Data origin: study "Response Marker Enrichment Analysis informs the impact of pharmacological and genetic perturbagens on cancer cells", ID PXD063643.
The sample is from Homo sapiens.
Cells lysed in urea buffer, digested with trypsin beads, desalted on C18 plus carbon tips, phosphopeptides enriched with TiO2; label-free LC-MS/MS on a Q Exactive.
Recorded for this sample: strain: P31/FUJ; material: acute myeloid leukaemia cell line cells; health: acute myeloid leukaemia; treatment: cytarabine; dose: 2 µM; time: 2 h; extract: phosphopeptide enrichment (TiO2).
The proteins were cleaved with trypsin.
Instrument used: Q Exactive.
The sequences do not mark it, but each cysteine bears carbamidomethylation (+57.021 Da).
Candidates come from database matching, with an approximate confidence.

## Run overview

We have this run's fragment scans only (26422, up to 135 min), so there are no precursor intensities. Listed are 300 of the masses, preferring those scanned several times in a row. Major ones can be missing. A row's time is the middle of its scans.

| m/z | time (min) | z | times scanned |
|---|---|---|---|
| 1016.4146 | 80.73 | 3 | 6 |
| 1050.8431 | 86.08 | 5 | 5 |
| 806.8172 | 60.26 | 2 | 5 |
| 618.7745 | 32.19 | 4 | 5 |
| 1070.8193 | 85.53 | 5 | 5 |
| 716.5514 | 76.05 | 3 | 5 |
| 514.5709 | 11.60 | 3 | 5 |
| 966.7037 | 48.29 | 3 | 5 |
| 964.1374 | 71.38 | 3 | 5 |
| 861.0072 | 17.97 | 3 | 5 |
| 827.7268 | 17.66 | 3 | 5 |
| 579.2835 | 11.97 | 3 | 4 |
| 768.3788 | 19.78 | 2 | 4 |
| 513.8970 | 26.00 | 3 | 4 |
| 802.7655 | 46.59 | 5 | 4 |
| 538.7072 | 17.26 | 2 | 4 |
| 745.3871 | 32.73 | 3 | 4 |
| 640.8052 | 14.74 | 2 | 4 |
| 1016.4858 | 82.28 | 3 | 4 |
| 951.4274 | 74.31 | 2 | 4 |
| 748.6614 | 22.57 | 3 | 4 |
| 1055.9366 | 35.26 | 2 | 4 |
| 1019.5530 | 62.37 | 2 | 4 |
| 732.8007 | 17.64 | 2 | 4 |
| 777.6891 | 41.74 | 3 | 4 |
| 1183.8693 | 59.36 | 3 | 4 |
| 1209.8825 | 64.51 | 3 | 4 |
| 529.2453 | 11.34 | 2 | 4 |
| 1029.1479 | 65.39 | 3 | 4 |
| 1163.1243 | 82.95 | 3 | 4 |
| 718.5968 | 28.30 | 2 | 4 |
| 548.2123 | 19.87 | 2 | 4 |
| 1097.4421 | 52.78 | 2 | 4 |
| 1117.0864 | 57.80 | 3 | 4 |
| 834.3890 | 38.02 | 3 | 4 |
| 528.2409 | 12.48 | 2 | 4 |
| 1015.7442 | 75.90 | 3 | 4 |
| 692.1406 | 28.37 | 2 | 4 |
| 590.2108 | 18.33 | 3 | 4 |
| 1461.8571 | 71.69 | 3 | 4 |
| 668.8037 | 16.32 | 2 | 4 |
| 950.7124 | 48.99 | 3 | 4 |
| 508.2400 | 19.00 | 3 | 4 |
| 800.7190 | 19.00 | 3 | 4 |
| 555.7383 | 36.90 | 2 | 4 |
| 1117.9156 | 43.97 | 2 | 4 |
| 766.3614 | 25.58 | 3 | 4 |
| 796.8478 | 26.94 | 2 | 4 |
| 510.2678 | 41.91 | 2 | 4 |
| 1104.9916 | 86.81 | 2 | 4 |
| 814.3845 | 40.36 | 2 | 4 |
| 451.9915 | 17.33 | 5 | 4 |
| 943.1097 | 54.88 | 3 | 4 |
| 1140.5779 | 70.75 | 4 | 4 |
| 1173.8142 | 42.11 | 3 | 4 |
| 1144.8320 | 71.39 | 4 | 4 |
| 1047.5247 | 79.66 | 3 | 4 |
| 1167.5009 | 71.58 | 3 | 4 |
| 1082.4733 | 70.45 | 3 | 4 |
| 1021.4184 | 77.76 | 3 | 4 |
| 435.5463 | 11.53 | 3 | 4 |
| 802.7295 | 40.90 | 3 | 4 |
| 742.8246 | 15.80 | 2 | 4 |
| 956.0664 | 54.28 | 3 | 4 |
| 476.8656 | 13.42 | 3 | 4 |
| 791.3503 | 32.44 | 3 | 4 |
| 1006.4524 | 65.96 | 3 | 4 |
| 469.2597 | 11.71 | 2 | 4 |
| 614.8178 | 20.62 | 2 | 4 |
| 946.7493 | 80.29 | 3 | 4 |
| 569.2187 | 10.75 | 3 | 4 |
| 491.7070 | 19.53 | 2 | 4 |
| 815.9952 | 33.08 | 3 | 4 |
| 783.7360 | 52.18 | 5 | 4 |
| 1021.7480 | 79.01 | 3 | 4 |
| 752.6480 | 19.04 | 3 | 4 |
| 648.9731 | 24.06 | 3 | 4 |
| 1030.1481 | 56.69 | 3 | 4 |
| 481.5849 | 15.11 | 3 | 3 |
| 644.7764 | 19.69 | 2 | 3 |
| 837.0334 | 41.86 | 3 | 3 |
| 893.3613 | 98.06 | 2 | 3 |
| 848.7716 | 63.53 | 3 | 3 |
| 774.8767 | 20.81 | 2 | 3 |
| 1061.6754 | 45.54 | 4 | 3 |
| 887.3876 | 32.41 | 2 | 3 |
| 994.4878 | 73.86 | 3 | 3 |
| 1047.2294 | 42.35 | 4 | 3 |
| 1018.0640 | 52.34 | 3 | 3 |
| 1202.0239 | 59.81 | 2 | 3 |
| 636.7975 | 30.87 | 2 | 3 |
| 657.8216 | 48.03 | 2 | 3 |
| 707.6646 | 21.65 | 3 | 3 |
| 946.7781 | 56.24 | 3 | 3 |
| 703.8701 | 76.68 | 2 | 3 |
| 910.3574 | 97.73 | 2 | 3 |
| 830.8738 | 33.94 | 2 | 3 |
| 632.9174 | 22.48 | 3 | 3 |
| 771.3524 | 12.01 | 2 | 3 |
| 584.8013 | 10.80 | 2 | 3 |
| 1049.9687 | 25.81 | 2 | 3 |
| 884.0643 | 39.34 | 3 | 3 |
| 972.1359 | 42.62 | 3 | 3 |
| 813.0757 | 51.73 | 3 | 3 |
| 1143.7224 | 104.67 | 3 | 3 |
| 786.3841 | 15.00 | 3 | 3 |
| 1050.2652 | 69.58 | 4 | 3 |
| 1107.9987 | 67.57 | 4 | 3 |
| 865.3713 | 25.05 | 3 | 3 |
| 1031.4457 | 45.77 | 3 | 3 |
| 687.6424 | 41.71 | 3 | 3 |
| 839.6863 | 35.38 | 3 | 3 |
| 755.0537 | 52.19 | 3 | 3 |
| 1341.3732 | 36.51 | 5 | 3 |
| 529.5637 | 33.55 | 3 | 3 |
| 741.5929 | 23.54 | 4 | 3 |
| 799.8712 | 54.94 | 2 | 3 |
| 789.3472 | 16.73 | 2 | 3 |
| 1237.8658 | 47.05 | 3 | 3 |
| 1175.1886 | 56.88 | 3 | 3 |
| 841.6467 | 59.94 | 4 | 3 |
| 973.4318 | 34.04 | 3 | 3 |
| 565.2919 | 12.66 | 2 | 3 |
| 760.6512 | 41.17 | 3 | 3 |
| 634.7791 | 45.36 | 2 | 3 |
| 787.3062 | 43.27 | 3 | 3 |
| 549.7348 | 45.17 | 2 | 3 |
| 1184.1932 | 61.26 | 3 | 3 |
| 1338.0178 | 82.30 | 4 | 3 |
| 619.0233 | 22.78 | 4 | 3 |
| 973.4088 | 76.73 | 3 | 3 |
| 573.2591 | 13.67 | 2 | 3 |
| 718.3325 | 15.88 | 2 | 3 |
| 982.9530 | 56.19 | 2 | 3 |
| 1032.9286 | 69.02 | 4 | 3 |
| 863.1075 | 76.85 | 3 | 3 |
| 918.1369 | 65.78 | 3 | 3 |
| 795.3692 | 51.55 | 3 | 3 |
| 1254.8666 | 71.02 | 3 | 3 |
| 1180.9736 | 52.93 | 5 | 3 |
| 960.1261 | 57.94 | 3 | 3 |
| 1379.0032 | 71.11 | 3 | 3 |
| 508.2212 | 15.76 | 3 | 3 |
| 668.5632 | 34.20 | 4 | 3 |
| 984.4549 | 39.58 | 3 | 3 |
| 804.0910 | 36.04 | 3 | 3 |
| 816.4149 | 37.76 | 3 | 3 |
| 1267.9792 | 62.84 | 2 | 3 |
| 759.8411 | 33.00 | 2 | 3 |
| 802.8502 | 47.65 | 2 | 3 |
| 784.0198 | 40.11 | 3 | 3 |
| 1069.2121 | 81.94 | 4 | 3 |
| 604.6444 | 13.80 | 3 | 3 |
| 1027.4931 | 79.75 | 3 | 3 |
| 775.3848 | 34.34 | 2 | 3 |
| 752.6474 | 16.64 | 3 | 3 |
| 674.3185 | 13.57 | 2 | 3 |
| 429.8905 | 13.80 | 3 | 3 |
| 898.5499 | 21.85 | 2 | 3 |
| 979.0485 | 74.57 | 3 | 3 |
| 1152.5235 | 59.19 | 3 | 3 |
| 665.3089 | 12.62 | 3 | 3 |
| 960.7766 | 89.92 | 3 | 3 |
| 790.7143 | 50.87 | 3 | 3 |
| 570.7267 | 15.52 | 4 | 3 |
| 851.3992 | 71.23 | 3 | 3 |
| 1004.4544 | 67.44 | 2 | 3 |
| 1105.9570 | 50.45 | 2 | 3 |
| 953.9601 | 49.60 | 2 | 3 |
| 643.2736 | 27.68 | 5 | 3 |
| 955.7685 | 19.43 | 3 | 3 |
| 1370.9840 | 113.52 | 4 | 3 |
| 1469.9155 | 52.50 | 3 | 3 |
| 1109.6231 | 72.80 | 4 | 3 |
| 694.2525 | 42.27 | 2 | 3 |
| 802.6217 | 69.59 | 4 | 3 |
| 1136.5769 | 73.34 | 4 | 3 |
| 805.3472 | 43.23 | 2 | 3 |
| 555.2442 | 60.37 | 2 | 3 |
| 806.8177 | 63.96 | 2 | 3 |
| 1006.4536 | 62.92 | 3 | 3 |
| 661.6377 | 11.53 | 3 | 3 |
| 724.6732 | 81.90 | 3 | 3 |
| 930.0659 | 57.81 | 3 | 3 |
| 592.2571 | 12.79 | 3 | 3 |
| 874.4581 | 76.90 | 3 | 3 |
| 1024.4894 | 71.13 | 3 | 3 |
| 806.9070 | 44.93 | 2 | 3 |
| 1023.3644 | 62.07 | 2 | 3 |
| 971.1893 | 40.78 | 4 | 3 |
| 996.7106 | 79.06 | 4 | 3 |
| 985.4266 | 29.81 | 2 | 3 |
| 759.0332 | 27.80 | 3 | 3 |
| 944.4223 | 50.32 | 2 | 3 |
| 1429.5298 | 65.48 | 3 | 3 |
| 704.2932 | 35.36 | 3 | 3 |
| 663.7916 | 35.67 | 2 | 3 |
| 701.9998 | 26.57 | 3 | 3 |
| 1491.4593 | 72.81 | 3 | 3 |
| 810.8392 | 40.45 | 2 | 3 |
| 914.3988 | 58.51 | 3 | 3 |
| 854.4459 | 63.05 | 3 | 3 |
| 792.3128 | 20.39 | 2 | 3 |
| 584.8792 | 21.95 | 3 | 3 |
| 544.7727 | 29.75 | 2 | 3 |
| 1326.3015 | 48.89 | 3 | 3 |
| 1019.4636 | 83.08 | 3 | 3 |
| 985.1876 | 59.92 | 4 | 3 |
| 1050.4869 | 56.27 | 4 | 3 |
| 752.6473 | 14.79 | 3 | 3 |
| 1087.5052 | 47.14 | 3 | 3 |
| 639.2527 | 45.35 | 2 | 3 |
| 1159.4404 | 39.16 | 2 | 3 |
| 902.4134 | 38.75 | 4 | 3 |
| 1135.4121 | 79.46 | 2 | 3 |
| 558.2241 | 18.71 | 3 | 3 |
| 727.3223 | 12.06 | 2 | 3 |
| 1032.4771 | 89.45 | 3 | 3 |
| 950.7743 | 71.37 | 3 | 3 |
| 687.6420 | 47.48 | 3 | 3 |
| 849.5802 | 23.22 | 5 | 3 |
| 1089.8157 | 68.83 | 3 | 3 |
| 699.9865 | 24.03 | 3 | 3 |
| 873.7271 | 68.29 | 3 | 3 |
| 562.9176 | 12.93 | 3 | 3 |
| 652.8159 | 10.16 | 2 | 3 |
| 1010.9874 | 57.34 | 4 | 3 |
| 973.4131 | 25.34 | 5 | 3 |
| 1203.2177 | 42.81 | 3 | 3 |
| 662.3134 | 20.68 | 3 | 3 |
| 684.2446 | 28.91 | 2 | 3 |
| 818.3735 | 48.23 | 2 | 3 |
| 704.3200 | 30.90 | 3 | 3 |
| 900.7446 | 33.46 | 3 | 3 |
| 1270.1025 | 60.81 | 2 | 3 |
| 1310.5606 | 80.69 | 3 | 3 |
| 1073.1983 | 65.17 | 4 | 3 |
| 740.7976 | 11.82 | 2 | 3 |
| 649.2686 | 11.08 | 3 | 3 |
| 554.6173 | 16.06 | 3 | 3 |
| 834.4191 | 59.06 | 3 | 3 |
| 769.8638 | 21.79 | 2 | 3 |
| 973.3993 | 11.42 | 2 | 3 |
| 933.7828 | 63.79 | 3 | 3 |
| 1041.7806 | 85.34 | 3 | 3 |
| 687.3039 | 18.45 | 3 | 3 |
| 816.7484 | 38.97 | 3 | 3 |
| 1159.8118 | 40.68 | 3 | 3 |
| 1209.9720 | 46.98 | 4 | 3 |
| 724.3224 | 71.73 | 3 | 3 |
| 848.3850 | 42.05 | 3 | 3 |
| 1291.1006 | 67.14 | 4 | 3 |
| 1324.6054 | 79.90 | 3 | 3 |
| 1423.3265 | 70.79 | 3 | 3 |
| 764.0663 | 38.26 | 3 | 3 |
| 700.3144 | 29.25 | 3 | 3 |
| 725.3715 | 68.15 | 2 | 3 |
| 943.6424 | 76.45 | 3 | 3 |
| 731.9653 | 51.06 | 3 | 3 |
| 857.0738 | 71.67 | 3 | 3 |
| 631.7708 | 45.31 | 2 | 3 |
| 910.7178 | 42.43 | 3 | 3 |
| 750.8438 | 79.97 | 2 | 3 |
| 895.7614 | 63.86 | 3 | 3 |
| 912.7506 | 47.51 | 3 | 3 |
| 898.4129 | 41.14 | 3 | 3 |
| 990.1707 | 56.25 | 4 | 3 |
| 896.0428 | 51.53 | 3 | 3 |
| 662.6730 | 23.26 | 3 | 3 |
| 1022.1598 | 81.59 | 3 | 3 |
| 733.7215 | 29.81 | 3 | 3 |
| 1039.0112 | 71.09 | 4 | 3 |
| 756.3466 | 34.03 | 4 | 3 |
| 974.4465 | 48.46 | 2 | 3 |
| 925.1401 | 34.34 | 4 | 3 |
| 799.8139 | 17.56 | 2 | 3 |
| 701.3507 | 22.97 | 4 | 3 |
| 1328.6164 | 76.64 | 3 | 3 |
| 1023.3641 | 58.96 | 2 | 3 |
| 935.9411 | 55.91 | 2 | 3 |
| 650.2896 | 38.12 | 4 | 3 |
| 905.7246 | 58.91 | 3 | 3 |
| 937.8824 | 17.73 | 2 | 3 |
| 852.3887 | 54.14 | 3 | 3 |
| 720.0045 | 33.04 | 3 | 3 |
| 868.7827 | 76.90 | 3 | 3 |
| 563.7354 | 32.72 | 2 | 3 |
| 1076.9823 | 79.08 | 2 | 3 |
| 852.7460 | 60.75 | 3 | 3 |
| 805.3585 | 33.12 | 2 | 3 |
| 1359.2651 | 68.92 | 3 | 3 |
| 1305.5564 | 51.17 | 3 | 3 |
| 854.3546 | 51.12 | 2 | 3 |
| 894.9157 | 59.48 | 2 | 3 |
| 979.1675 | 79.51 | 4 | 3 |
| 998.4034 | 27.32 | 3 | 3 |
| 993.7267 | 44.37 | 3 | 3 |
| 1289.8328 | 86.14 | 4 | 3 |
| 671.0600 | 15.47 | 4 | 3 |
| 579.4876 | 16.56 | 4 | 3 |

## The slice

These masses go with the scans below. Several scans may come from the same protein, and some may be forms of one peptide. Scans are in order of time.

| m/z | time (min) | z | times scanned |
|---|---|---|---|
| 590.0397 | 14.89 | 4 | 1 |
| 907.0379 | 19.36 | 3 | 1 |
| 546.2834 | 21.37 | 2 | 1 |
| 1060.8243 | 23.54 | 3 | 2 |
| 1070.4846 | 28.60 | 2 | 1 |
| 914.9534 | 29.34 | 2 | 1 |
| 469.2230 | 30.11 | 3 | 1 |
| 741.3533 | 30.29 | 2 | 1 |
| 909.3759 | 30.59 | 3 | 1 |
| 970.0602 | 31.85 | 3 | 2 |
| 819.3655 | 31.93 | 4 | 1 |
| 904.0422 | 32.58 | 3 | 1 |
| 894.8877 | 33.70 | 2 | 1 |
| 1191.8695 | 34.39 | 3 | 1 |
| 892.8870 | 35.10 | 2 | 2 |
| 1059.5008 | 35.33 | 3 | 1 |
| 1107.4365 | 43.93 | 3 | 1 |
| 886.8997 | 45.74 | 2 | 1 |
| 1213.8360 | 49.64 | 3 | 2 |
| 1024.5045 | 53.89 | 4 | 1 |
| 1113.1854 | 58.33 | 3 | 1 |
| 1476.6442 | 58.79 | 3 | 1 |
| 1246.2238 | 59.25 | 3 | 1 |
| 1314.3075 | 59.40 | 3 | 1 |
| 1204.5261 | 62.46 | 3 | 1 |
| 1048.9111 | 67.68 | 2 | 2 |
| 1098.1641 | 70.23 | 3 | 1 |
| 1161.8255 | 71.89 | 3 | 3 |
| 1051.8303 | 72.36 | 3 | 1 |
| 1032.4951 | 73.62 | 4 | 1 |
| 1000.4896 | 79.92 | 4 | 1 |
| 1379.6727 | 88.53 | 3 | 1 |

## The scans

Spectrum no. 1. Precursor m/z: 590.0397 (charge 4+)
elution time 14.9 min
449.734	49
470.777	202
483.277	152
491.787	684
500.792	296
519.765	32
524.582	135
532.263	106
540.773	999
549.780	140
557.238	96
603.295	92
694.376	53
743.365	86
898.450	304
Ions assigned: y5 (603.295), y8 +PPT (898.450), y8²⁺ (449.734)
Rank 1: TKPTQAAGPSS[Phospho]PQKPPTPEETK - 35%; or TKPTQAAGPS[Phospho]SPQKPPTPEETK - 10%; or TKPT[Phospho]QAAGPSSPQKPPTPEETK - 5%; or anything else - 50%
The peaks do not settle the modification site.

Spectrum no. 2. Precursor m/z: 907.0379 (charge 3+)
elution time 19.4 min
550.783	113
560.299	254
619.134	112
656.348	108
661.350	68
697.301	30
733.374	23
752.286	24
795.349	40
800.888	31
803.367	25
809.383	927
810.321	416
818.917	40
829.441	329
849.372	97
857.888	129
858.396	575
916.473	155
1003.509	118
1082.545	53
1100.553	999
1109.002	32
Ions assigned: y6 (560.299), y7 +T (661.350), y9 +PA (829.441), y10 +S (916.473), y11 +S (1003.509), y12 +P (1100.553), y12²⁺ (550.783), y12-H2O (1082.545)
Rank 1: SSSSAS[Phospho]QSNHSCTSMPSSPATPASGTK - 10%; or SSSSASQSNHS[Phospho]CTSMPSSPATPASGTK - 5%; or SSSS[Phospho]ASQSNHSCTSMPSSPATPASGTK - 5%; or SSSSASQS[Phospho]NHSCTSMPSSPATPASGTK - 5%; or anything else - 75%
The peaks do not settle the modification site.

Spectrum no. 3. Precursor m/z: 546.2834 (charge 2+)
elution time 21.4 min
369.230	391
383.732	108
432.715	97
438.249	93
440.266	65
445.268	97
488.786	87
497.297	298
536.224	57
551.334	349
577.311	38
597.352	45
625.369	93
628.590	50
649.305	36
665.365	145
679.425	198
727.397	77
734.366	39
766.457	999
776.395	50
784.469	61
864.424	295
Ions assigned: y3 +PPR (369.230), y4 +S[Phospho] (536.224), y5 +L (649.305), y7 +SK (864.424), y7²⁺ (432.715), y4-H3PO4 (438.249), y5-H3PO4 (551.334), y6-H3PO4 (679.425), y7-H3PO4 (766.457), y7-H3PO4²⁺ (383.732), y8-H3PO4²⁺ (440.266), b6-H3PO4 (625.369), precursor-H3PO4²⁺ (497.297)
Rank 1: NISKLS[Phospho]PPR - 99%

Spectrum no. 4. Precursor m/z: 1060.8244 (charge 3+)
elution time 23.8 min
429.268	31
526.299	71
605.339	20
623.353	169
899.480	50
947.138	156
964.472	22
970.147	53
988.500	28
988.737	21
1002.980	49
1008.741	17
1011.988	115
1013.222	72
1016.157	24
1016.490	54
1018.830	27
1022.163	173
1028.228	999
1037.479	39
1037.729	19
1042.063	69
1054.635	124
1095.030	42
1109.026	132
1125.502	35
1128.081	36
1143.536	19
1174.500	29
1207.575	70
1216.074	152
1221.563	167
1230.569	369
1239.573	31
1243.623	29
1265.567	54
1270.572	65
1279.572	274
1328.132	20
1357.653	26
Ions assigned: y5 (526.299), y6 +P (623.353), y18²⁺ (899.480), y20²⁺ +RE (1042.063), y22²⁺ +GD (1128.081), y28³⁺ (947.138), b23²⁺ (1174.500), b25²⁺ +PL (1279.572), b23-H3PO4²⁺ (1125.502), b25-H3PO4²⁺ (1230.569), b25-H2O²⁺ (1270.572)
Rank 1: SSS[Phospho]PAGETEGDREPQARPGEGTAPLPPPGQK - 35%; or S[Phospho]SSPAGETEGDREPQARPGEGTAPLPPPGQK - 10%; or SS[Phospho]SPAGETEGDREPQARPGEGTAPLPPPGQK - 10%; or anything else - 45%
The peaks do not settle the modification site.

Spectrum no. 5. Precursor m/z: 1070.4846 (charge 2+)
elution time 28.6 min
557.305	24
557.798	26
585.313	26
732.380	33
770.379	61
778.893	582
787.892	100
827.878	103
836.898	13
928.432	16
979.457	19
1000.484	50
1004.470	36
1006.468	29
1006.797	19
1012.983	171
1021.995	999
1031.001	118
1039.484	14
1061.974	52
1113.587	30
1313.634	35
Ions assigned: y5 (585.313), y6 +F (732.380), y9 +PQR (1113.587), y9²⁺ (557.305), y13²⁺ (827.878), y13-H3PO4²⁺ (778.893), precursor-NH3²⁺ (1061.974)
Rank 1: LQEDPNYS[Phospho]PQRFPNAQR - 90%

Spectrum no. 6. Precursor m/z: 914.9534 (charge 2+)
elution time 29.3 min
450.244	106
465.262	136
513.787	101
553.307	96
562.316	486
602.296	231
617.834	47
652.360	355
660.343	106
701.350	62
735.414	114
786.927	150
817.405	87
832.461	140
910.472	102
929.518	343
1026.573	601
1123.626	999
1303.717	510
Ions assigned: y7 (735.414), y8 +P (832.461), y9 +P (929.518), y9²⁺ (465.262), y10 +P (1026.573), y10²⁺ (513.787), y11 +P (1123.626), y11²⁺ (562.316), y13²⁺ +PT[Phospho] (701.350), y11-H2O²⁺ (553.307), y13-H3PO4 (1303.717), y13-H3PO4²⁺ (652.360), y16-H3PO4²⁺ (786.927)
Rank 1: SAPTAPT[Phospho]PPPPPPPATPR - 90%

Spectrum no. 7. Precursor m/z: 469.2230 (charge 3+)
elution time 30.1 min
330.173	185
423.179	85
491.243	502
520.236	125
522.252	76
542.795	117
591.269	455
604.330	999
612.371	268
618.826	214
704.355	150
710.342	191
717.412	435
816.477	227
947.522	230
Ions assigned: y4 (491.243), y5 +L (604.330), y6 +I (717.412), y7 +V (816.477), y8 +M (947.522), y9²⁺ +H (542.795), b6-H3PO4 (591.269), b7-H3PO4 (704.355), int. PGHM (423.179), int. PGHMV (522.252)
Rank 1: S[Phospho]PGHMVILDQTK - 99%

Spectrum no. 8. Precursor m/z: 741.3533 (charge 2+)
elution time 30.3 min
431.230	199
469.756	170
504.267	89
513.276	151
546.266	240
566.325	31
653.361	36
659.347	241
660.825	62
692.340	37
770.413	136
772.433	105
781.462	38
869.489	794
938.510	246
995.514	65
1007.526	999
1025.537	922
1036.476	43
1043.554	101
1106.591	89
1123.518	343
Ions assigned: y3 +QQR (431.230), y4 +D (546.266), y5 +L (659.347), y6 +L (772.433), y7 +P (869.489), y8 +S[Phospho] (1036.476), y9 +S (1123.518), y8-H3PO4 (938.510), y8-H3PO4²⁺ (469.756), y9-H3PO4 (1025.537), y9-H3PO4²⁺ (513.276)
Rank 1: TSAVSS[Phospho]PLLDQQR - 99%

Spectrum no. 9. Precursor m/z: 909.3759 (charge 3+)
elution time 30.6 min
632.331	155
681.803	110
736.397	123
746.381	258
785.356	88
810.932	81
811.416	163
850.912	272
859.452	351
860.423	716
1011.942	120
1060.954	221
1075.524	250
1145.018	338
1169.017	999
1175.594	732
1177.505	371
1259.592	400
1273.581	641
Ions assigned: y6 (632.331), y7 +N (746.381), y8 +L (859.452), y10 +SE (1075.524), y21²⁺ (1177.505), y12-H3PO4 (1259.592)
Rank 1: GSMPAYSGNNM[Oxidation]DKS[Phospho]DSELNSEVAAR - 25%; or GSMPAYS[Phospho]GNNM[Oxidation]DKSDSELNSEVAAR - 20%; or GSMPAY[Phospho]SGNNM[Oxidation]DKSDSELNSEVAAR - 15%; or GSM[Oxidation]PAY[Phospho]SGNNMDKSDSELNSEVAAR - 10%; or anything else - 30%
The peaks do not settle the modification site.

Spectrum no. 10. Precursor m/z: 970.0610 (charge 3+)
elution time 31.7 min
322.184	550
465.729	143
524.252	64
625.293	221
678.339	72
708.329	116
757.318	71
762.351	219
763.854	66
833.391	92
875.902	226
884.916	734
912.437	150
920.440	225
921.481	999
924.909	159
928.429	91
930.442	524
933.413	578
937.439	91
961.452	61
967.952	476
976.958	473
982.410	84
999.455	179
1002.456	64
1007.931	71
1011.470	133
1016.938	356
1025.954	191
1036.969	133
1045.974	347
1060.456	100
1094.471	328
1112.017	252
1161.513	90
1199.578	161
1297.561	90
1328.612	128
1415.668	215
Ions assigned: y2 +FR (322.184), y4 +SD (524.252), y5 +T (625.293), y6 +H (762.351), y7 +A (833.391), y8 +P (930.442), y8²⁺ (465.729), y11 +SLS[Phospho] (1297.561), y13²⁺ +SE (757.318), y18²⁺ (1025.954), y8-H2O (912.437), y9-H3PO4 (999.455), y11-H3PO4 (1199.578), y12-H3PO4 (1328.612), y13-H3PO4 (1415.668), y13-H3PO4²⁺ (708.329), y16-H3PO4²⁺ (884.916), y16-H2O²⁺ (924.909), y17-H3PO4²⁺ (928.429), y18-H3PO4²⁺ (976.958), y18-H2O²⁺ (1016.938), y19-H3PO4²⁺ (1060.456)
Rank 1: VDSSTNSS[Phospho]PSPQQSESLS[Phospho]PAHTSDFR - 80%; or anything else - 20%

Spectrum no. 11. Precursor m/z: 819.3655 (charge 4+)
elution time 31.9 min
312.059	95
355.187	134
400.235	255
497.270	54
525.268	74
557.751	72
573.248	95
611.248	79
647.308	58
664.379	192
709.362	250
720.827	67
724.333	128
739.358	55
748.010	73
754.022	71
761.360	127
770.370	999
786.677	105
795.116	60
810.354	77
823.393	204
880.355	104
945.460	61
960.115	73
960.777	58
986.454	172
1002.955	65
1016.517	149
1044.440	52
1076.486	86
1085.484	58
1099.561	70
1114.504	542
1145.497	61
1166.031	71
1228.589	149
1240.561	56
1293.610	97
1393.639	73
Ions assigned: y3 +PQR (400.235), y6 +PPD (709.362), y6²⁺ (355.187), y10 (1099.561), y12 +T[Phospho]L (1393.639), b23³⁺ (810.354), y23-H3PO4²⁺ (1228.589), b6-NH3 (573.248), b23-H3PO4²⁺ (1166.031)
Rank 1: [Acetyl]-AGQPGHMPHGGSSNNLCHT[Phospho]LGPVHPPDPQR - 25%; or [Acetyl]-AGQPGHMPHGGS[Phospho]SNNLCHTLGPVHPPDPQR - 15%; or [Acetyl]-AGQPGHMPHGGSS[Phospho]NNLCHTLGPVHPPDPQR - 15%; or anything else - 45%
The peaks do not settle the modification site.

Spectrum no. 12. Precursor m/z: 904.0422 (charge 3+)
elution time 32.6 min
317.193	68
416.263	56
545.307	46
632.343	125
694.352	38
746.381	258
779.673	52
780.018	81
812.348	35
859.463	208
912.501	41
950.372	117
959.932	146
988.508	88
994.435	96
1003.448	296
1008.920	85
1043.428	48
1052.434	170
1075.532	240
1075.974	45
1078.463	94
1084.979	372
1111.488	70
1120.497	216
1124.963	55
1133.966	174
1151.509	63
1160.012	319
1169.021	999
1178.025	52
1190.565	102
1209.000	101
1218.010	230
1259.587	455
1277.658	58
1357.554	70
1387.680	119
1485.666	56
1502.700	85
Ions assigned: y3 +AAR (317.193), y4 +V (416.263), y5 +E (545.307), y6 +S (632.343), y7 +N (746.381), y8 +L (859.463), y9 +E (988.508), y10 +S (1075.532), y11 +D (1190.565), y12 +S[Phospho] (1357.554), y13 +K (1485.666), y18²⁺ (1008.920), y19²⁺ +S (1052.434), y20²⁺ +Y (1133.966), y22²⁺ +PA (1218.010), y22³⁺ (812.348), y12-H3PO4 (1259.587), y13-H3PO4 (1387.680), y13-H3PO4²⁺ (694.352), y14-H3PO4 (1502.700), y18-H3PO4²⁺ (959.932), y19-H3PO4²⁺ (1003.448), y19-H2O²⁺ (1043.428), y20-H3PO4²⁺ (1084.979), y20-H2O²⁺ (1124.963), y21-H3PO4²⁺ (1120.497), y22-H3PO4²⁺ (1169.021), y22-H2O²⁺ (1209.000)
Rank 1: GSMPAYSGNNMDKS[Phospho]DSELNSEVAAR - 98%

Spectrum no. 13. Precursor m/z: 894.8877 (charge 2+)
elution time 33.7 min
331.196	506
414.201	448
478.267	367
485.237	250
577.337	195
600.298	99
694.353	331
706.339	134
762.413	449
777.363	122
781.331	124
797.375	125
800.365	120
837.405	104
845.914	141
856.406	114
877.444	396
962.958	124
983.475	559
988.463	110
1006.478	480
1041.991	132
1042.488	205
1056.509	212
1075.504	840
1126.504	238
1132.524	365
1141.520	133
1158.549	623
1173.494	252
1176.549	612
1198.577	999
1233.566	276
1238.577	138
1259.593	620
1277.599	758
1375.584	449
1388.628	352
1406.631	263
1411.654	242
Ions assigned: y3 +SPK (331.196), y4 +F (478.267), y5 +V (577.337), y7 +GQ (762.413), y8 +D (877.444), y9 +E (1006.478), y10 +S[Phospho] (1173.494), y12 +TT (1375.584), b4 (414.201), y9-H2O (988.463), y10-H3PO4 (1075.504), y11-H3PO4 (1176.549), y12-H3PO4 (1277.599), y13-H3PO4 (1406.631), y14-H2O²⁺ (800.365), precursor-H3PO4²⁺ (845.914)
Rank 1: GNIETTS[Phospho]EDGQVFSPK - 98%

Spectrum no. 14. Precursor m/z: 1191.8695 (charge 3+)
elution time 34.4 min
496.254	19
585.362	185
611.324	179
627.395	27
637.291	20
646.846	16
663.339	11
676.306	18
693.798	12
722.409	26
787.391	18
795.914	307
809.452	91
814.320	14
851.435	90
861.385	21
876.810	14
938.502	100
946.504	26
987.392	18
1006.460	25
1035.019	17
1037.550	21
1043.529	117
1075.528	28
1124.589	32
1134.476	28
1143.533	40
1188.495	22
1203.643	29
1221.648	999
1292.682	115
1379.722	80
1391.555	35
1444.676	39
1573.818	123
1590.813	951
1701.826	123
Ions assigned: y5 (585.362), y6 +H (722.409), y7 +S (809.452), y8 +E (938.502), y9 +V (1037.550), y10 +S (1124.589), y11 +P (1221.648), y11²⁺ (611.324), y12 +A (1292.682), y12²⁺ (646.846), y13 +S (1379.722), y15 +PN (1590.813), y15²⁺ (795.914), y20²⁺ (1043.529), b7 (676.306), b10 +GGA (861.385), y11-H2O (1203.643), y15-NH3²⁺ (787.391), y16-NH3 (1701.826), y16-NH3²⁺ (851.435), y20-NH3²⁺ (1035.019), int. PGNVQ (496.254), int. PSVESH (637.291)
Rank 1: NAAFGQSGGAGSDSNS[Phospho]PGNVQPNSAPSVESHPVLEK - 60%; or NAAFGQSGGAGS[Phospho]DSNSPGNVQPNSAPSVESHPVLEK - 15%; or NAAFGQSGGAGSDS[Phospho]NSPGNVQPNSAPSVESHPVLEK - 15%
The peaks do not settle the modification site.

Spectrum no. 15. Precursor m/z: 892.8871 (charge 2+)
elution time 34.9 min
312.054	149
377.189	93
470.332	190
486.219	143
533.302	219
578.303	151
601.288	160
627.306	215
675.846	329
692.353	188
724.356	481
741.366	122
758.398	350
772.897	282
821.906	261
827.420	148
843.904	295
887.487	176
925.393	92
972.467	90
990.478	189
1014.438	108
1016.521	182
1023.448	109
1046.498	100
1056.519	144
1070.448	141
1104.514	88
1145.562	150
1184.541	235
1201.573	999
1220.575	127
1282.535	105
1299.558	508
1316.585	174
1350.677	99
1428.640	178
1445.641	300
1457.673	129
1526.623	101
Ions assigned: y3 +FPN (377.189), y6 +PQR (758.398), y7 +S[Phospho] (925.393), y10 +PNY (1299.558), b4 (486.219), y6-NH3 (741.366), y7-H3PO4 (827.420), y8-H3PO4 (990.478), y8-H2O (1070.448), y9-H3PO4 (1104.514), y10-H3PO4 (1201.573), y10-NH3 (1282.535), y10-H3PO4²⁺ (601.288), y11-H3PO4 (1316.585), y12-H3PO4 (1445.641), y12-NH3 (1526.623), b12-H3PO4 (1457.673), precursor-H3PO4²⁺ (843.904)
Rank 1: LQEDPNYS[Phospho]PQRFPN - 99%

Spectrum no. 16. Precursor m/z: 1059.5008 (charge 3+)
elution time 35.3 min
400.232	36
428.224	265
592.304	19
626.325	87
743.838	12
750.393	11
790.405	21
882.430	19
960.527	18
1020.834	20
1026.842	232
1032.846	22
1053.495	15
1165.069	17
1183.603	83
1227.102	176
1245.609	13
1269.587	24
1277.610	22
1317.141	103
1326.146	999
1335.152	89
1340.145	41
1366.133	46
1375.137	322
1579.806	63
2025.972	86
Ions assigned: y3 +PQR (400.232), y5 +PE (626.325), y24²⁺ (1375.137), b4 (428.224), b7 +PPQ (750.393), b9 +PL (960.527), y13-H2O²⁺ (743.838), y16-H3PO4²⁺ (882.430), y21-H3PO4²⁺ (1165.069), y22-NH3²⁺ (1269.587), y23-H3PO4²⁺ (1277.610), y24-H3PO4²⁺ (1326.146), y24-H2O²⁺ (1366.133), b23-H3PO4²⁺ (1227.102), b25-H3PO4²⁺ (1340.145), precursor-H3PO4³⁺ (1026.842), precursor-H2O³⁺ (1053.495)
Rank 1: RVGDPPQPLPEEPMEVQGAERAS[Phospho]PEPQR - 90%

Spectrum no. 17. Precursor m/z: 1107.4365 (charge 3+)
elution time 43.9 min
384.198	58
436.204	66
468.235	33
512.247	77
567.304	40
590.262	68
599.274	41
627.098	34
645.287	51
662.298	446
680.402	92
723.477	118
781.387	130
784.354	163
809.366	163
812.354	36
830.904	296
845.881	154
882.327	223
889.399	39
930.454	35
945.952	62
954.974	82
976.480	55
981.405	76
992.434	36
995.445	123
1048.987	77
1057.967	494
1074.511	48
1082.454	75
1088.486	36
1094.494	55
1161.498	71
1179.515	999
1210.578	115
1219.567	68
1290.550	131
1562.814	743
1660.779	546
Ions assigned: y4 (436.204), y6 +PE (662.298), y7 +F (809.366), y10 +SDA (1082.454), y11 +P (1179.515), y11²⁺ (590.262), y16²⁺ (845.881), y17²⁺ +S (889.399), y11-H2O (1161.498), y12-NH3 (1290.550), y12-H2O²⁺ (645.287), int. PTGQQ (512.247)
Rank 1: TDSFS[Phospho]SMTSDSDTTSPTGQQPSDAFPEDSSK - 15%; or TDSFSS[Phospho]MTSDSDTTSPTGQQPSDAFPEDSSK - 15%; or TDS[Phospho]FSSMTSDSDTTSPTGQQPSDAFPEDSSK - 10%; or TDSFSSMTS[Phospho]DSDTTSPTGQQPSDAFPEDSSK - 10%; or anything else - 50%
The peaks do not settle the modification site.

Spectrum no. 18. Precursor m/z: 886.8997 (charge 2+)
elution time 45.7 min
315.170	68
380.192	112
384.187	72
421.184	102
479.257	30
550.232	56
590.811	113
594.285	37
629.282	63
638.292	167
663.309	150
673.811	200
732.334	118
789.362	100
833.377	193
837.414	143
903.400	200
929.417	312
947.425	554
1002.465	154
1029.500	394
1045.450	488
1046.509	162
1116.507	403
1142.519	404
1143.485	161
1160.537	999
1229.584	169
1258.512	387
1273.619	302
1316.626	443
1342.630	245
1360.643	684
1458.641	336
Ions assigned: y3 +DMR (421.184), y4 +E (550.232), y5 +L (663.309), y10 (1258.512), y12 +SI (1458.641), b4 (315.170), y6-H3PO4 (732.334), y7-H3PO4 (833.377), y8-H3PO4 (947.425), y9-H3PO4 (1046.509), y10-H3PO4 (1160.537), y11-H3PO4 (1273.619), y12-H3PO4 (1360.643), b5-H2O (384.187)
Rank 1: GASVSINVNTS[Phospho]LEDMR - 80%; or GASVSINVNT[Phospho]SLEDMR - 20%
The peaks do not settle the modification site.

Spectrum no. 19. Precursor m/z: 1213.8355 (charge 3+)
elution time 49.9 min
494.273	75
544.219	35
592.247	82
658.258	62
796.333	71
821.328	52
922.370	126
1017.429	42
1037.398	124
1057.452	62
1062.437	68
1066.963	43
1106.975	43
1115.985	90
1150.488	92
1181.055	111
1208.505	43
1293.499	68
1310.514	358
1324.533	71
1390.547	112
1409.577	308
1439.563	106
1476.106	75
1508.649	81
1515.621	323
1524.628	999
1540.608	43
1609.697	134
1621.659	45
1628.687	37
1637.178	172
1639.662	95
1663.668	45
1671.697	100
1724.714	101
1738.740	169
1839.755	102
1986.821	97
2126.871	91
Ions assigned: y4 (544.219), y5 +N (658.258), y6 +Y (821.328), y7 +T (922.370), y8 +D (1037.398), y9 +L (1150.488), y10 +C (1310.514), y11 +V (1409.577), y12 +V (1508.649), y13 +T (1609.697), y14 +D (1724.714), y15 +D (1839.755), y16 +F (1986.821), y17²⁺ +H (1062.437), y24²⁺ (1476.106), y25²⁺ +P (1524.628), y27²⁺ +PQ (1637.178), b5 (592.247), b27²⁺ (1628.687), y10-NH3 (1293.499), y13-H2O²⁺ (796.333), y25-H2O²⁺ (1515.621), y28-H3PO4²⁺ (1671.697), b5-H3PO4 (494.273), b18-H3PO4²⁺ (1017.429), b19-H3PO4²⁺ (1066.963), b19-H2O²⁺ (1106.975)
Rank 1: AKS[Phospho]PQPPVEEEDEHFDDTVVCLDTYNCDLH - 99%

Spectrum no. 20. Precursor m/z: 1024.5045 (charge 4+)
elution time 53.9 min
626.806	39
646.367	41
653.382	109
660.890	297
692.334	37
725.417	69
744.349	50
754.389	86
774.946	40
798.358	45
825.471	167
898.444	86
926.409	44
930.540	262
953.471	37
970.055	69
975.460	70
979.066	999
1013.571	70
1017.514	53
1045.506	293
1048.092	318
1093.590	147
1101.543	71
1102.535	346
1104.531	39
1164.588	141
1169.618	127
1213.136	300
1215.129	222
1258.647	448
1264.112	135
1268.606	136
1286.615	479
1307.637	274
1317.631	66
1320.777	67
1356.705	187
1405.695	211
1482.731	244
Ions assigned: y12 (1320.777), y12²⁺ (660.890), y13²⁺ +E (725.417), y14²⁺ +V (774.946), y15²⁺ +T (825.471), y17²⁺ +PL (930.540), y18²⁺ +P (979.066), y23²⁺ (1264.112), y24²⁺ +S (1307.637), y26²⁺ +PV (1405.695), b11 (1101.543), y18-H2O²⁺ (970.055), y19-H3PO4²⁺ (1013.571), y20-H3PO4²⁺ (1093.590), y23-H3PO4²⁺ (1215.129), y24-H3PO4²⁺ (1258.647), y26-H3PO4²⁺ (1356.705), b13-NH3 (1268.606)
Rank 1: RGPLSQNGSFGPSPVSGGECS[Phospho]PPLTVEPPVRPLSATLNR - 90%

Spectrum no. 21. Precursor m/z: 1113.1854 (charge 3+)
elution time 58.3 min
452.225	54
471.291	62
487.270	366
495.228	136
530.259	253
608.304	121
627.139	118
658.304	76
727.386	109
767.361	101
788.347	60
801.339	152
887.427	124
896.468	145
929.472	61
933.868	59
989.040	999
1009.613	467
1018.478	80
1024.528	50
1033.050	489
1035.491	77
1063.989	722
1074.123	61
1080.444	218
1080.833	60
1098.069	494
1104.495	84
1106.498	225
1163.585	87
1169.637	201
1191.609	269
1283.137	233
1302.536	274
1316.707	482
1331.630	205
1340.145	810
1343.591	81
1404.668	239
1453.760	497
Ions assigned: y10 (1169.637), y11 +F (1316.707), y12 +H (1453.760), y12²⁺ (727.386), y17²⁺ (989.040), y19²⁺ +MS (1098.069), y23²⁺ (1331.630), y15-NH3²⁺ (896.468), y24-H3PO4²⁺ (1340.145), precursor-H2O³⁺ (1106.498)
Rank 1: EVTTGADS[Phospho]NGEMSPAELLHFQQQQALQVAR as its M+2 isotope - 30%; or EVTTGADS[Phospho]N[Deamidated]GEMSPAELLHFQQQQALQVAR as its M+1 isotope - 15%; or EVTTGADSNGEMS[Phospho]PAELLHFQQQQALQVAR as its M+2 isotope - 15%; or anything else - 40%

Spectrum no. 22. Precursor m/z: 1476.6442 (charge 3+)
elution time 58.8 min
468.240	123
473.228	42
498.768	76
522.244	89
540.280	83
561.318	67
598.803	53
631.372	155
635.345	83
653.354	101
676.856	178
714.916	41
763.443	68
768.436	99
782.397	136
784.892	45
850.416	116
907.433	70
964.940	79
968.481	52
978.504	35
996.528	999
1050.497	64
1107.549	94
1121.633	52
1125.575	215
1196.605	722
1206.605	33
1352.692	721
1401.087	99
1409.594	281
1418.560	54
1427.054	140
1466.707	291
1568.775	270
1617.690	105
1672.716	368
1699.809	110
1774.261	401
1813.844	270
Ions assigned: y7 (631.372), y8 +H (768.436), y10 +PM (996.528), y10²⁺ (498.768), y11 +E (1125.575), y12 +A (1196.605), y12²⁺ (598.803), y14 +GV (1352.692), y14²⁺ (676.856), y16 +TD (1568.775), y16²⁺ (784.892), y17 +M (1699.809), y17²⁺ (850.416), y18 +N (1813.844), y18²⁺ (907.433), y19²⁺ +D (964.940), y26²⁺ (1401.087), b5 (540.280), b6 +I (653.354), b7 +E (782.397), b8 +W (968.481), y10-H2O (978.504), y11-H2O (1107.549), y27-H3PO4²⁺ (1409.594), y33-H3PO4²⁺ (1774.261), b6-H2O (635.345)
Rank 1: LSNPQIEWQNSTIDS[Phospho]EDGEQFDNMTDGVAEPMHGSLAGVK as its M+1 isotope - 75%; or LSNPQIEWQNS[Phospho]TIDSEDGEQFDNMTDGVAEPMHGSLAGVK as its M+1 isotope - 5%; or LSNPQIEWQN[Deamidated]STIDS[Phospho]EDGEQFDNMTDGVAEPMHGSLAGVK - 5%; or anything else - 15%

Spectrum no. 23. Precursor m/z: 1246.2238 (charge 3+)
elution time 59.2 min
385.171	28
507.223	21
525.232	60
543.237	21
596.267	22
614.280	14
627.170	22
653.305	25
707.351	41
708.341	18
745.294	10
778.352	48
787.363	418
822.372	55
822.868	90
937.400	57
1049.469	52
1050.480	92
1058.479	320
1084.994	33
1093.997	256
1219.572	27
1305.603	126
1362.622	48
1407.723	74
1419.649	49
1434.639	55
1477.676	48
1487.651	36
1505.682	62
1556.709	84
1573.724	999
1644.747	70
Ions assigned: -
Rank 1: not identified

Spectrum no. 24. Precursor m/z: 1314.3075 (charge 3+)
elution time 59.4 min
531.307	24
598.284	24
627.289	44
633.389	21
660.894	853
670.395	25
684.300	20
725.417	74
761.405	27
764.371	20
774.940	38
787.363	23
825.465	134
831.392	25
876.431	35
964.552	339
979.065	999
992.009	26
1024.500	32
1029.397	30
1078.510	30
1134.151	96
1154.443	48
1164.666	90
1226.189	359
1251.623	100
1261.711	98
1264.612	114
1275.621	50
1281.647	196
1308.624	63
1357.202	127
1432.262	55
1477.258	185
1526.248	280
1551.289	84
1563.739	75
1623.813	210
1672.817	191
Ions assigned: y12²⁺ (660.894), y13²⁺ +E (725.417), y14²⁺ +V (774.940), y15²⁺ +T (825.465), y18²⁺ +PPL (979.065), y29²⁺ (1526.248), b6 (598.284), y26-NH3²⁺ (1357.202), y29-H3PO4²⁺ (1477.258), b14-H3PO4 (1308.624)
Rank 1: GPLSQN[Deamidated]GSFGPS[Phospho]PVSGGECSPPLTVEPPVRPLSATLNR as its M+1 isotope - 50%; or anything else - 50%

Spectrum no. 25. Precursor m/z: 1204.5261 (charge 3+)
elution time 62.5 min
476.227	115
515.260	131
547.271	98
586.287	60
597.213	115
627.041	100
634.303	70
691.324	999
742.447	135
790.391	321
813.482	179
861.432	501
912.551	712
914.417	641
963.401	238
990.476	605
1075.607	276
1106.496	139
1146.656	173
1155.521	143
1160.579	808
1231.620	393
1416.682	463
Ions assigned: y4 (476.227), y5 +A (547.271), y6 +S (634.303), y7 +G (691.324), y8 +V (790.391), y9 +A (861.432), y10 +E (990.476), y12 +GI (1160.579), y13 +A (1231.620), y19²⁺ (963.401), b7 (742.447), b8 +A (813.482), b9 +V (912.551), b10 +Y (1075.607), b11 +A (1146.656), y19-H3PO4²⁺ (914.417)
Rank 1: KNVLSSLAVYAEDS[Phospho]EPES[Phospho]DGEAGIEAVGSAAEEK - 90%

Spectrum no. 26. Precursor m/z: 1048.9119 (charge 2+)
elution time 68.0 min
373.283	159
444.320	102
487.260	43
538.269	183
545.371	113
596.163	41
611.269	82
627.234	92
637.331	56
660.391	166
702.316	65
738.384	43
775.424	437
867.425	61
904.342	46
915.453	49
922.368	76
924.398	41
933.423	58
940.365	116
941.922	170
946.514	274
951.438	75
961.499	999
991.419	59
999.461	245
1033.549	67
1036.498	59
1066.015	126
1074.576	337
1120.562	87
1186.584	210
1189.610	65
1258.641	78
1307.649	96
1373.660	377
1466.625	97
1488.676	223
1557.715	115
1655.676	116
Ions assigned: y3 +LIK (373.283), y4 +A (444.320), y5 +T (545.371), y6 +D (660.391), y7 +D (775.424), y8 +W (961.499), y9 +I (1074.576), y10 +D (1189.610), y11-H3PO4 (1258.641), y12-H3PO4 (1373.660), y13-H3PO4 (1488.676), y14-H3PO4 (1655.676)
Rank 1: GTGQS[Phospho]DDS[Phospho]DIWDDTALIK - 55%; or GT[Phospho]GQSDDS[Phospho]DIWDDTALIK - 40%
The peaks do not settle the modification site.

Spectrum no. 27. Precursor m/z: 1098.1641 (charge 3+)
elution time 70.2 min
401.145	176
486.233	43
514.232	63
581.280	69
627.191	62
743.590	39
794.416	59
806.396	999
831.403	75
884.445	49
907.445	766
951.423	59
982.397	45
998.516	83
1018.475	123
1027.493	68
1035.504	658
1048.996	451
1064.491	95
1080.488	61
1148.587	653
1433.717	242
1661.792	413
Ions assigned: y4 (581.280), y6 +PQ (806.396), y7 +T (907.445), y8 +Q (1035.504), y9 +L (1148.587), y12 +GDI (1433.717), y14 +PM (1661.792), y14²⁺ (831.403), b10 (951.423), b11 +L (1064.491), y8-NH3 (1018.475), int. PMGD (401.145), int. PMGDI (514.232)
Rank 1: VASSSSGNNFLSGS[Phospho]PASPMGDILQTPQFQMR as its M+1 isotope - 45%; or VASSSSGNNFLSGSPAS[Phospho]PMGDILQTPQFQMR as its M+1 isotope - 30%; or VASSSSGNNFLS[Phospho]GSPASPMGDILQTPQFQMR as its M+1 isotope - 5%; or anything else - 20%
The peaks do not settle the modification site.

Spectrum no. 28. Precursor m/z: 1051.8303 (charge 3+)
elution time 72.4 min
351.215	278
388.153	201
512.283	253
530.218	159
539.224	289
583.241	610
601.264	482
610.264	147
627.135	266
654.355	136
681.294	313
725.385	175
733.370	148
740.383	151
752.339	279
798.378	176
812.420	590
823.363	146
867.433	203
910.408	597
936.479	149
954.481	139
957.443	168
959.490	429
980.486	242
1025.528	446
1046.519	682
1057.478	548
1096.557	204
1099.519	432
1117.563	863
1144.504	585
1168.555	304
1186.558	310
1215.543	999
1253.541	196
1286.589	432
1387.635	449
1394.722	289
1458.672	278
Ions assigned: y4 (539.224), y5 +A (610.264), y6 +A (681.294), y7 +A (752.339), y8 +A (823.363), y9 +S (910.408), y10 +F (1057.478), y11 +S (1144.504), y12 +A (1215.543), y13 +A (1286.589), y14 +T (1387.635), y15 +A (1458.672), y24²⁺ (1099.519), b8 (798.378), y5-H3PO4 (512.283), y7-H3PO4 (654.355), y8-H3PO4 (725.385), y9-H3PO4 (812.420), y10-H3PO4 (959.490), y11-H3PO4 (1046.519), y12-H3PO4 (1117.563)
Rank 1: CAPLSAPTSAAASPLSAAAATAASFSAAAAS[Phospho]PQK - 90%

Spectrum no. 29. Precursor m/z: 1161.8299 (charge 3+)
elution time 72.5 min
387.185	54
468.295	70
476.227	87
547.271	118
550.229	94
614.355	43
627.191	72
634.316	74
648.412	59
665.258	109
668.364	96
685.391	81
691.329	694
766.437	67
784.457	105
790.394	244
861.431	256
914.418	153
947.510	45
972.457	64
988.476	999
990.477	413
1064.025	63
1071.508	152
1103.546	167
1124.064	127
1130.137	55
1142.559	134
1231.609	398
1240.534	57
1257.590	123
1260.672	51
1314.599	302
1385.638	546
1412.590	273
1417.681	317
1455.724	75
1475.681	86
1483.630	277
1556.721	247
Compared with scan 25, the neutral mass is about 128.09 Da lighter. The peaks in common include that scan's y4, y5, y6, y7, y8, y9, y10 and y13. Moved by the same mass: scan 25's b7 to 614.355 (b6 here), b8 to 685.391 (b7 here), b9 to 784.457 (b8 here), b10 to 947.510 (b9 here).
Ions assigned: y4 (476.227), y5 +A (547.271), y6 +S (634.316), y7 +G (691.329), y8 +V (790.394), y9 +A (861.431), y10 +E (990.477), y11 +I (1103.546), y13 +AG (1231.609), y15 +GE (1417.681), b6 (614.355), b7 +A (685.391), b8 +V (784.457), b9 +Y (947.510), y3-H2O (387.185), y10-H2O (972.457), y12-H2O (1142.559), y19-H3PO4²⁺ (914.418), b7-NH3 (668.364), b8-H2O (766.437), b13-NH3 (1412.590)
Rank 1: NVLSSLAVYAEDS[Phospho]EPES[Phospho]DGEAGIEAVGSAAEEK - 80%; or NVLSSLAVY[Phospho]AEDSEPES[Phospho]DGEAGIEAVGSAAEEK - 5%
The peaks do not settle the modification site.

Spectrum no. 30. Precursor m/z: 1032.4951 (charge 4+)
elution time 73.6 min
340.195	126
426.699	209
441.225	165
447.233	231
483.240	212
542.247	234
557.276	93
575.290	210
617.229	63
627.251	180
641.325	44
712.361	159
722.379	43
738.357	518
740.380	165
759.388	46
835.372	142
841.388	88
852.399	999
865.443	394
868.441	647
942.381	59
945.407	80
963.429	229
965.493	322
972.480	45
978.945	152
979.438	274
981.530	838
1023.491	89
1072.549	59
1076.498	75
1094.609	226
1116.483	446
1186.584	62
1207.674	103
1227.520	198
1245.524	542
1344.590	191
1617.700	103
Ions assigned: -
Rank 1: no peptide assigned

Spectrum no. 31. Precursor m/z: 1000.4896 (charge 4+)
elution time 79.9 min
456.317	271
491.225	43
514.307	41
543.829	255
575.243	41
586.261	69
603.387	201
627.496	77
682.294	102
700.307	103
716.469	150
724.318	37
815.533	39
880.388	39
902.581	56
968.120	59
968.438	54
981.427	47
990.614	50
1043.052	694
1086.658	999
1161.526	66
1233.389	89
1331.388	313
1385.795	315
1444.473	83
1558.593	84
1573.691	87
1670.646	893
Ions assigned: y4 (456.317), y5 +F (603.387), y6 +I (716.469), y7 +V (815.533), y8 +S (902.581), y10 +PS (1086.658), y10²⁺ (543.829), y13 +PTT (1385.795), b14 (1670.646), int. LLPS[Phospho] (491.225)
Rank 1: ILLPS[Phospho]FQDSEDDDDILPNM[Oxidation]DKNPTTPSSVIFPLVK as its M+2 isotope - 25%; or ILLPSFQDS[Phospho]EDDDDILPNM[Oxidation]DKNPTTPSSVIFPLVK as its M+2 isotope - 25%; or anything else - 50%
The peaks do not settle the modification site.

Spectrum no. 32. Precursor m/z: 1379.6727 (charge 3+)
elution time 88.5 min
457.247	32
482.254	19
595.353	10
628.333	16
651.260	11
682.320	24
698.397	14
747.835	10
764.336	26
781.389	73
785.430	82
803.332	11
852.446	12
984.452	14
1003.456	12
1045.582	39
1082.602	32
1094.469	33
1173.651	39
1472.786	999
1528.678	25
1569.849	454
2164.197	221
Ions assigned: y4 (457.247), y6 +LQ (698.397), y9 +PHL (1045.582), y10 +Q (1173.651), y13 +LAD (1472.786), y14 +P (1569.849), y14²⁺ (785.430), y20 (2164.197), y20²⁺ (1082.602), b7-H3PO4 (764.336), b10-H3PO4 (1094.469), int. PPNPFE (682.320)
Rank 1: S[Phospho]DSMTFLGCIPPNPFEVPLAEAIPLADQPHLLQPNAR as its M+1 isotope - 35%; or SDS[Phospho]MTFLGCIPPNPFEVPLAEAIPLADQPHLLQPNAR as its M+1 isotope - 30%; or SDSMT[Phospho]FLGCIPPNPFEVPLAEAIPLADQPHLLQPNAR as its M+1 isotope - 20%; or anything else - 15%
The peaks do not settle the modification site.

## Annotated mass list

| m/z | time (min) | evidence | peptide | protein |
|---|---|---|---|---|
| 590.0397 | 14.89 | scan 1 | TKPTQAAGPSS[Phospho]PQKPPTPEETK (only a guess) | XRCC1, if the peptide is right |
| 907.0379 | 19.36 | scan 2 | SSSSAS[Phospho]QSNHSCTSMPSSPATPASGTK (only a guess) | MACF1, if the peptide is right |
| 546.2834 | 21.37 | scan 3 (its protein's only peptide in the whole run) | NISKLS[Phospho]PPR | MIS18BP1 (rests on one peptide) |
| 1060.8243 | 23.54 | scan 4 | SSS[Phospho]PAGETEGDREPQARPGEGTAPLPPPGQK (only a guess) | DIDO1, if the peptide is right |
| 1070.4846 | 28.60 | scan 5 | LQEDPNYS[Phospho]PQRFPNAQR | BAG6 |
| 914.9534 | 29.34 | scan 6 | SAPTAPT[Phospho]PPPPPPPATPR | ZMYM3 |
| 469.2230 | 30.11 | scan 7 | S[Phospho]PGHMVILDQTK | SLTM |
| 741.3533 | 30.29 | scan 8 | TSAVSS[Phospho]PLLDQQR | ZC3H13 |
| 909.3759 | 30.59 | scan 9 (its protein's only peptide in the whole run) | GSMPAYSGNNM[Oxidation]DKS[Phospho]DSELNSEVAAR (only a guess) | CYBRD1, if the peptide is right (rests on one peptide) |
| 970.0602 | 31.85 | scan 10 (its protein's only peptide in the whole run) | VDSSTNSS[Phospho]PSPQQSESLS[Phospho]PAHTSDFR (uncertain) | BCL7B, if the peptide is right (rests on one peptide) |
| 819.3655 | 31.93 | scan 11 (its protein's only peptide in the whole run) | [Acetyl]-AGQPGHMPHGGSSNNLCHT[Phospho]LGPVHPPDPQR (only a guess) | NEK6, if the peptide is right (rests on one peptide) |
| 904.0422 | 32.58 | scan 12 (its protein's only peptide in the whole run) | GSMPAYSGNNMDKS[Phospho]DSELNSEVAAR | CYBRD1 (rests on one peptide) |
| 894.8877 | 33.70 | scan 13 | GNIETTS[Phospho]EDGQVFSPK | ZC3H13 |
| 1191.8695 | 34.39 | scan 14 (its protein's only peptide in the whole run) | NAAFGQSGGAGSDSNS[Phospho]PGNVQPNSAPSVESHPVLEK (site uncertain) | YTHDF1 (rests on one peptide) |
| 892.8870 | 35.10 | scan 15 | LQEDPNYS[Phospho]PQRFPN | BAG6 |
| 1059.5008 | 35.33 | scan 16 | RVGDPPQPLPEEPMEVQGAERAS[Phospho]PEPQR | BAG6 |
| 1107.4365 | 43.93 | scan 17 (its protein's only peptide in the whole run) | TDSFS[Phospho]SMTSDSDTTSPTGQQPSDAFPEDSSK (only a guess) | ARHGAP25, if the peptide is right (rests on one peptide) |
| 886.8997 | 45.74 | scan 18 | GASVSINVNTS[Phospho]LEDMR (site uncertain) | SLC26A6 |
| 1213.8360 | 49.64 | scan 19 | AKS[Phospho]PQPPVEEEDEHFDDTVVCLDTYNCDLH | HNRNPU |
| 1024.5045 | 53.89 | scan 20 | RGPLSQNGSFGPSPVSGGECS[Phospho]PPLTVEPPVRPLSATLNR | MIA3 |
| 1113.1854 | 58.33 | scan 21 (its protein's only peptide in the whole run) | EVTTGADS[Phospho]NGEMSPAELLHFQQQQALQVAR as its M+2 isotope (only a guess) | FOXP4, if the peptide is right (rests on one peptide) |
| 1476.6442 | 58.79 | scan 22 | LSNPQIEWQNSTIDS[Phospho]EDGEQFDNMTDGVAEPMHGSLAGVK as its M+1 isotope (modification uncertain) | ADNP |
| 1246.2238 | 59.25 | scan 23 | not assigned | - |
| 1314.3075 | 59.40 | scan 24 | GPLSQN[Deamidated]GSFGPS[Phospho]PVSGGECSPPLTVEPPVRPLSATLNR as its M+1 isotope (uncertain) | MIA3, if the peptide is right |
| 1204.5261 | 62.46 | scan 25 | KNVLSSLAVYAEDS[Phospho]EPES[Phospho]DGEAGIEAVGSAAEEK | SAP30BP |
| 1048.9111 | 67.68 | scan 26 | GTGQS[Phospho]DDS[Phospho]DIWDDTALIK (site uncertain) | SMN1 |
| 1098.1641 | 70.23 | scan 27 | VASSSSGNNFLSGS[Phospho]PASPMGDILQTPQFQMR as its M+1 isotope (site uncertain) | NUMA1 |
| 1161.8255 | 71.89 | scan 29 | NVLSSLAVYAEDS[Phospho]EPES[Phospho]DGEAGIEAVGSAAEEK (site uncertain) | SAP30BP |
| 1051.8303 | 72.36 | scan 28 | CAPLSAPTSAAASPLSAAAATAASFSAAAAS[Phospho]PQK | AKIRIN2 |
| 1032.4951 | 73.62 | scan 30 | not assigned | - |
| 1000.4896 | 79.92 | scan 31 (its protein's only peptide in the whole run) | ILLPS[Phospho]FQDSEDDDDILPNM[Oxidation]DKNPTTPSSVIFPLVK as its M+2 isotope (only a guess) | MIS18BP1, if the peptide is right (rests on one peptide) |
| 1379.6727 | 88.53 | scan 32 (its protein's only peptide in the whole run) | S[Phospho]DSMTFLGCIPPNPFEVPLAEAIPLADQPHLLQPNAR as its M+1 isotope (site uncertain) | UBR5 (rests on one peptide) |

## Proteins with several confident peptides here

- Scans 5, 15 and 16: 3 peptides of Large proline-rich protein BAG6 (BAG6, P46379). These scans cover residues 942-969 and 1110-1126 of its 1132 residues.
- Scans 8 and 13: 2 peptides of Zinc finger CCCH domain-containing protein 13 (ZC3H13, Q5T200). These scans cover residues 237-249 and 980-995 of its 1668 residues.
- Scans 25 and 29: 2 peptides of SAP30-binding protein (SAP30BP, Q9UHR5). These scans cover residues 5-38 of its 308 residues.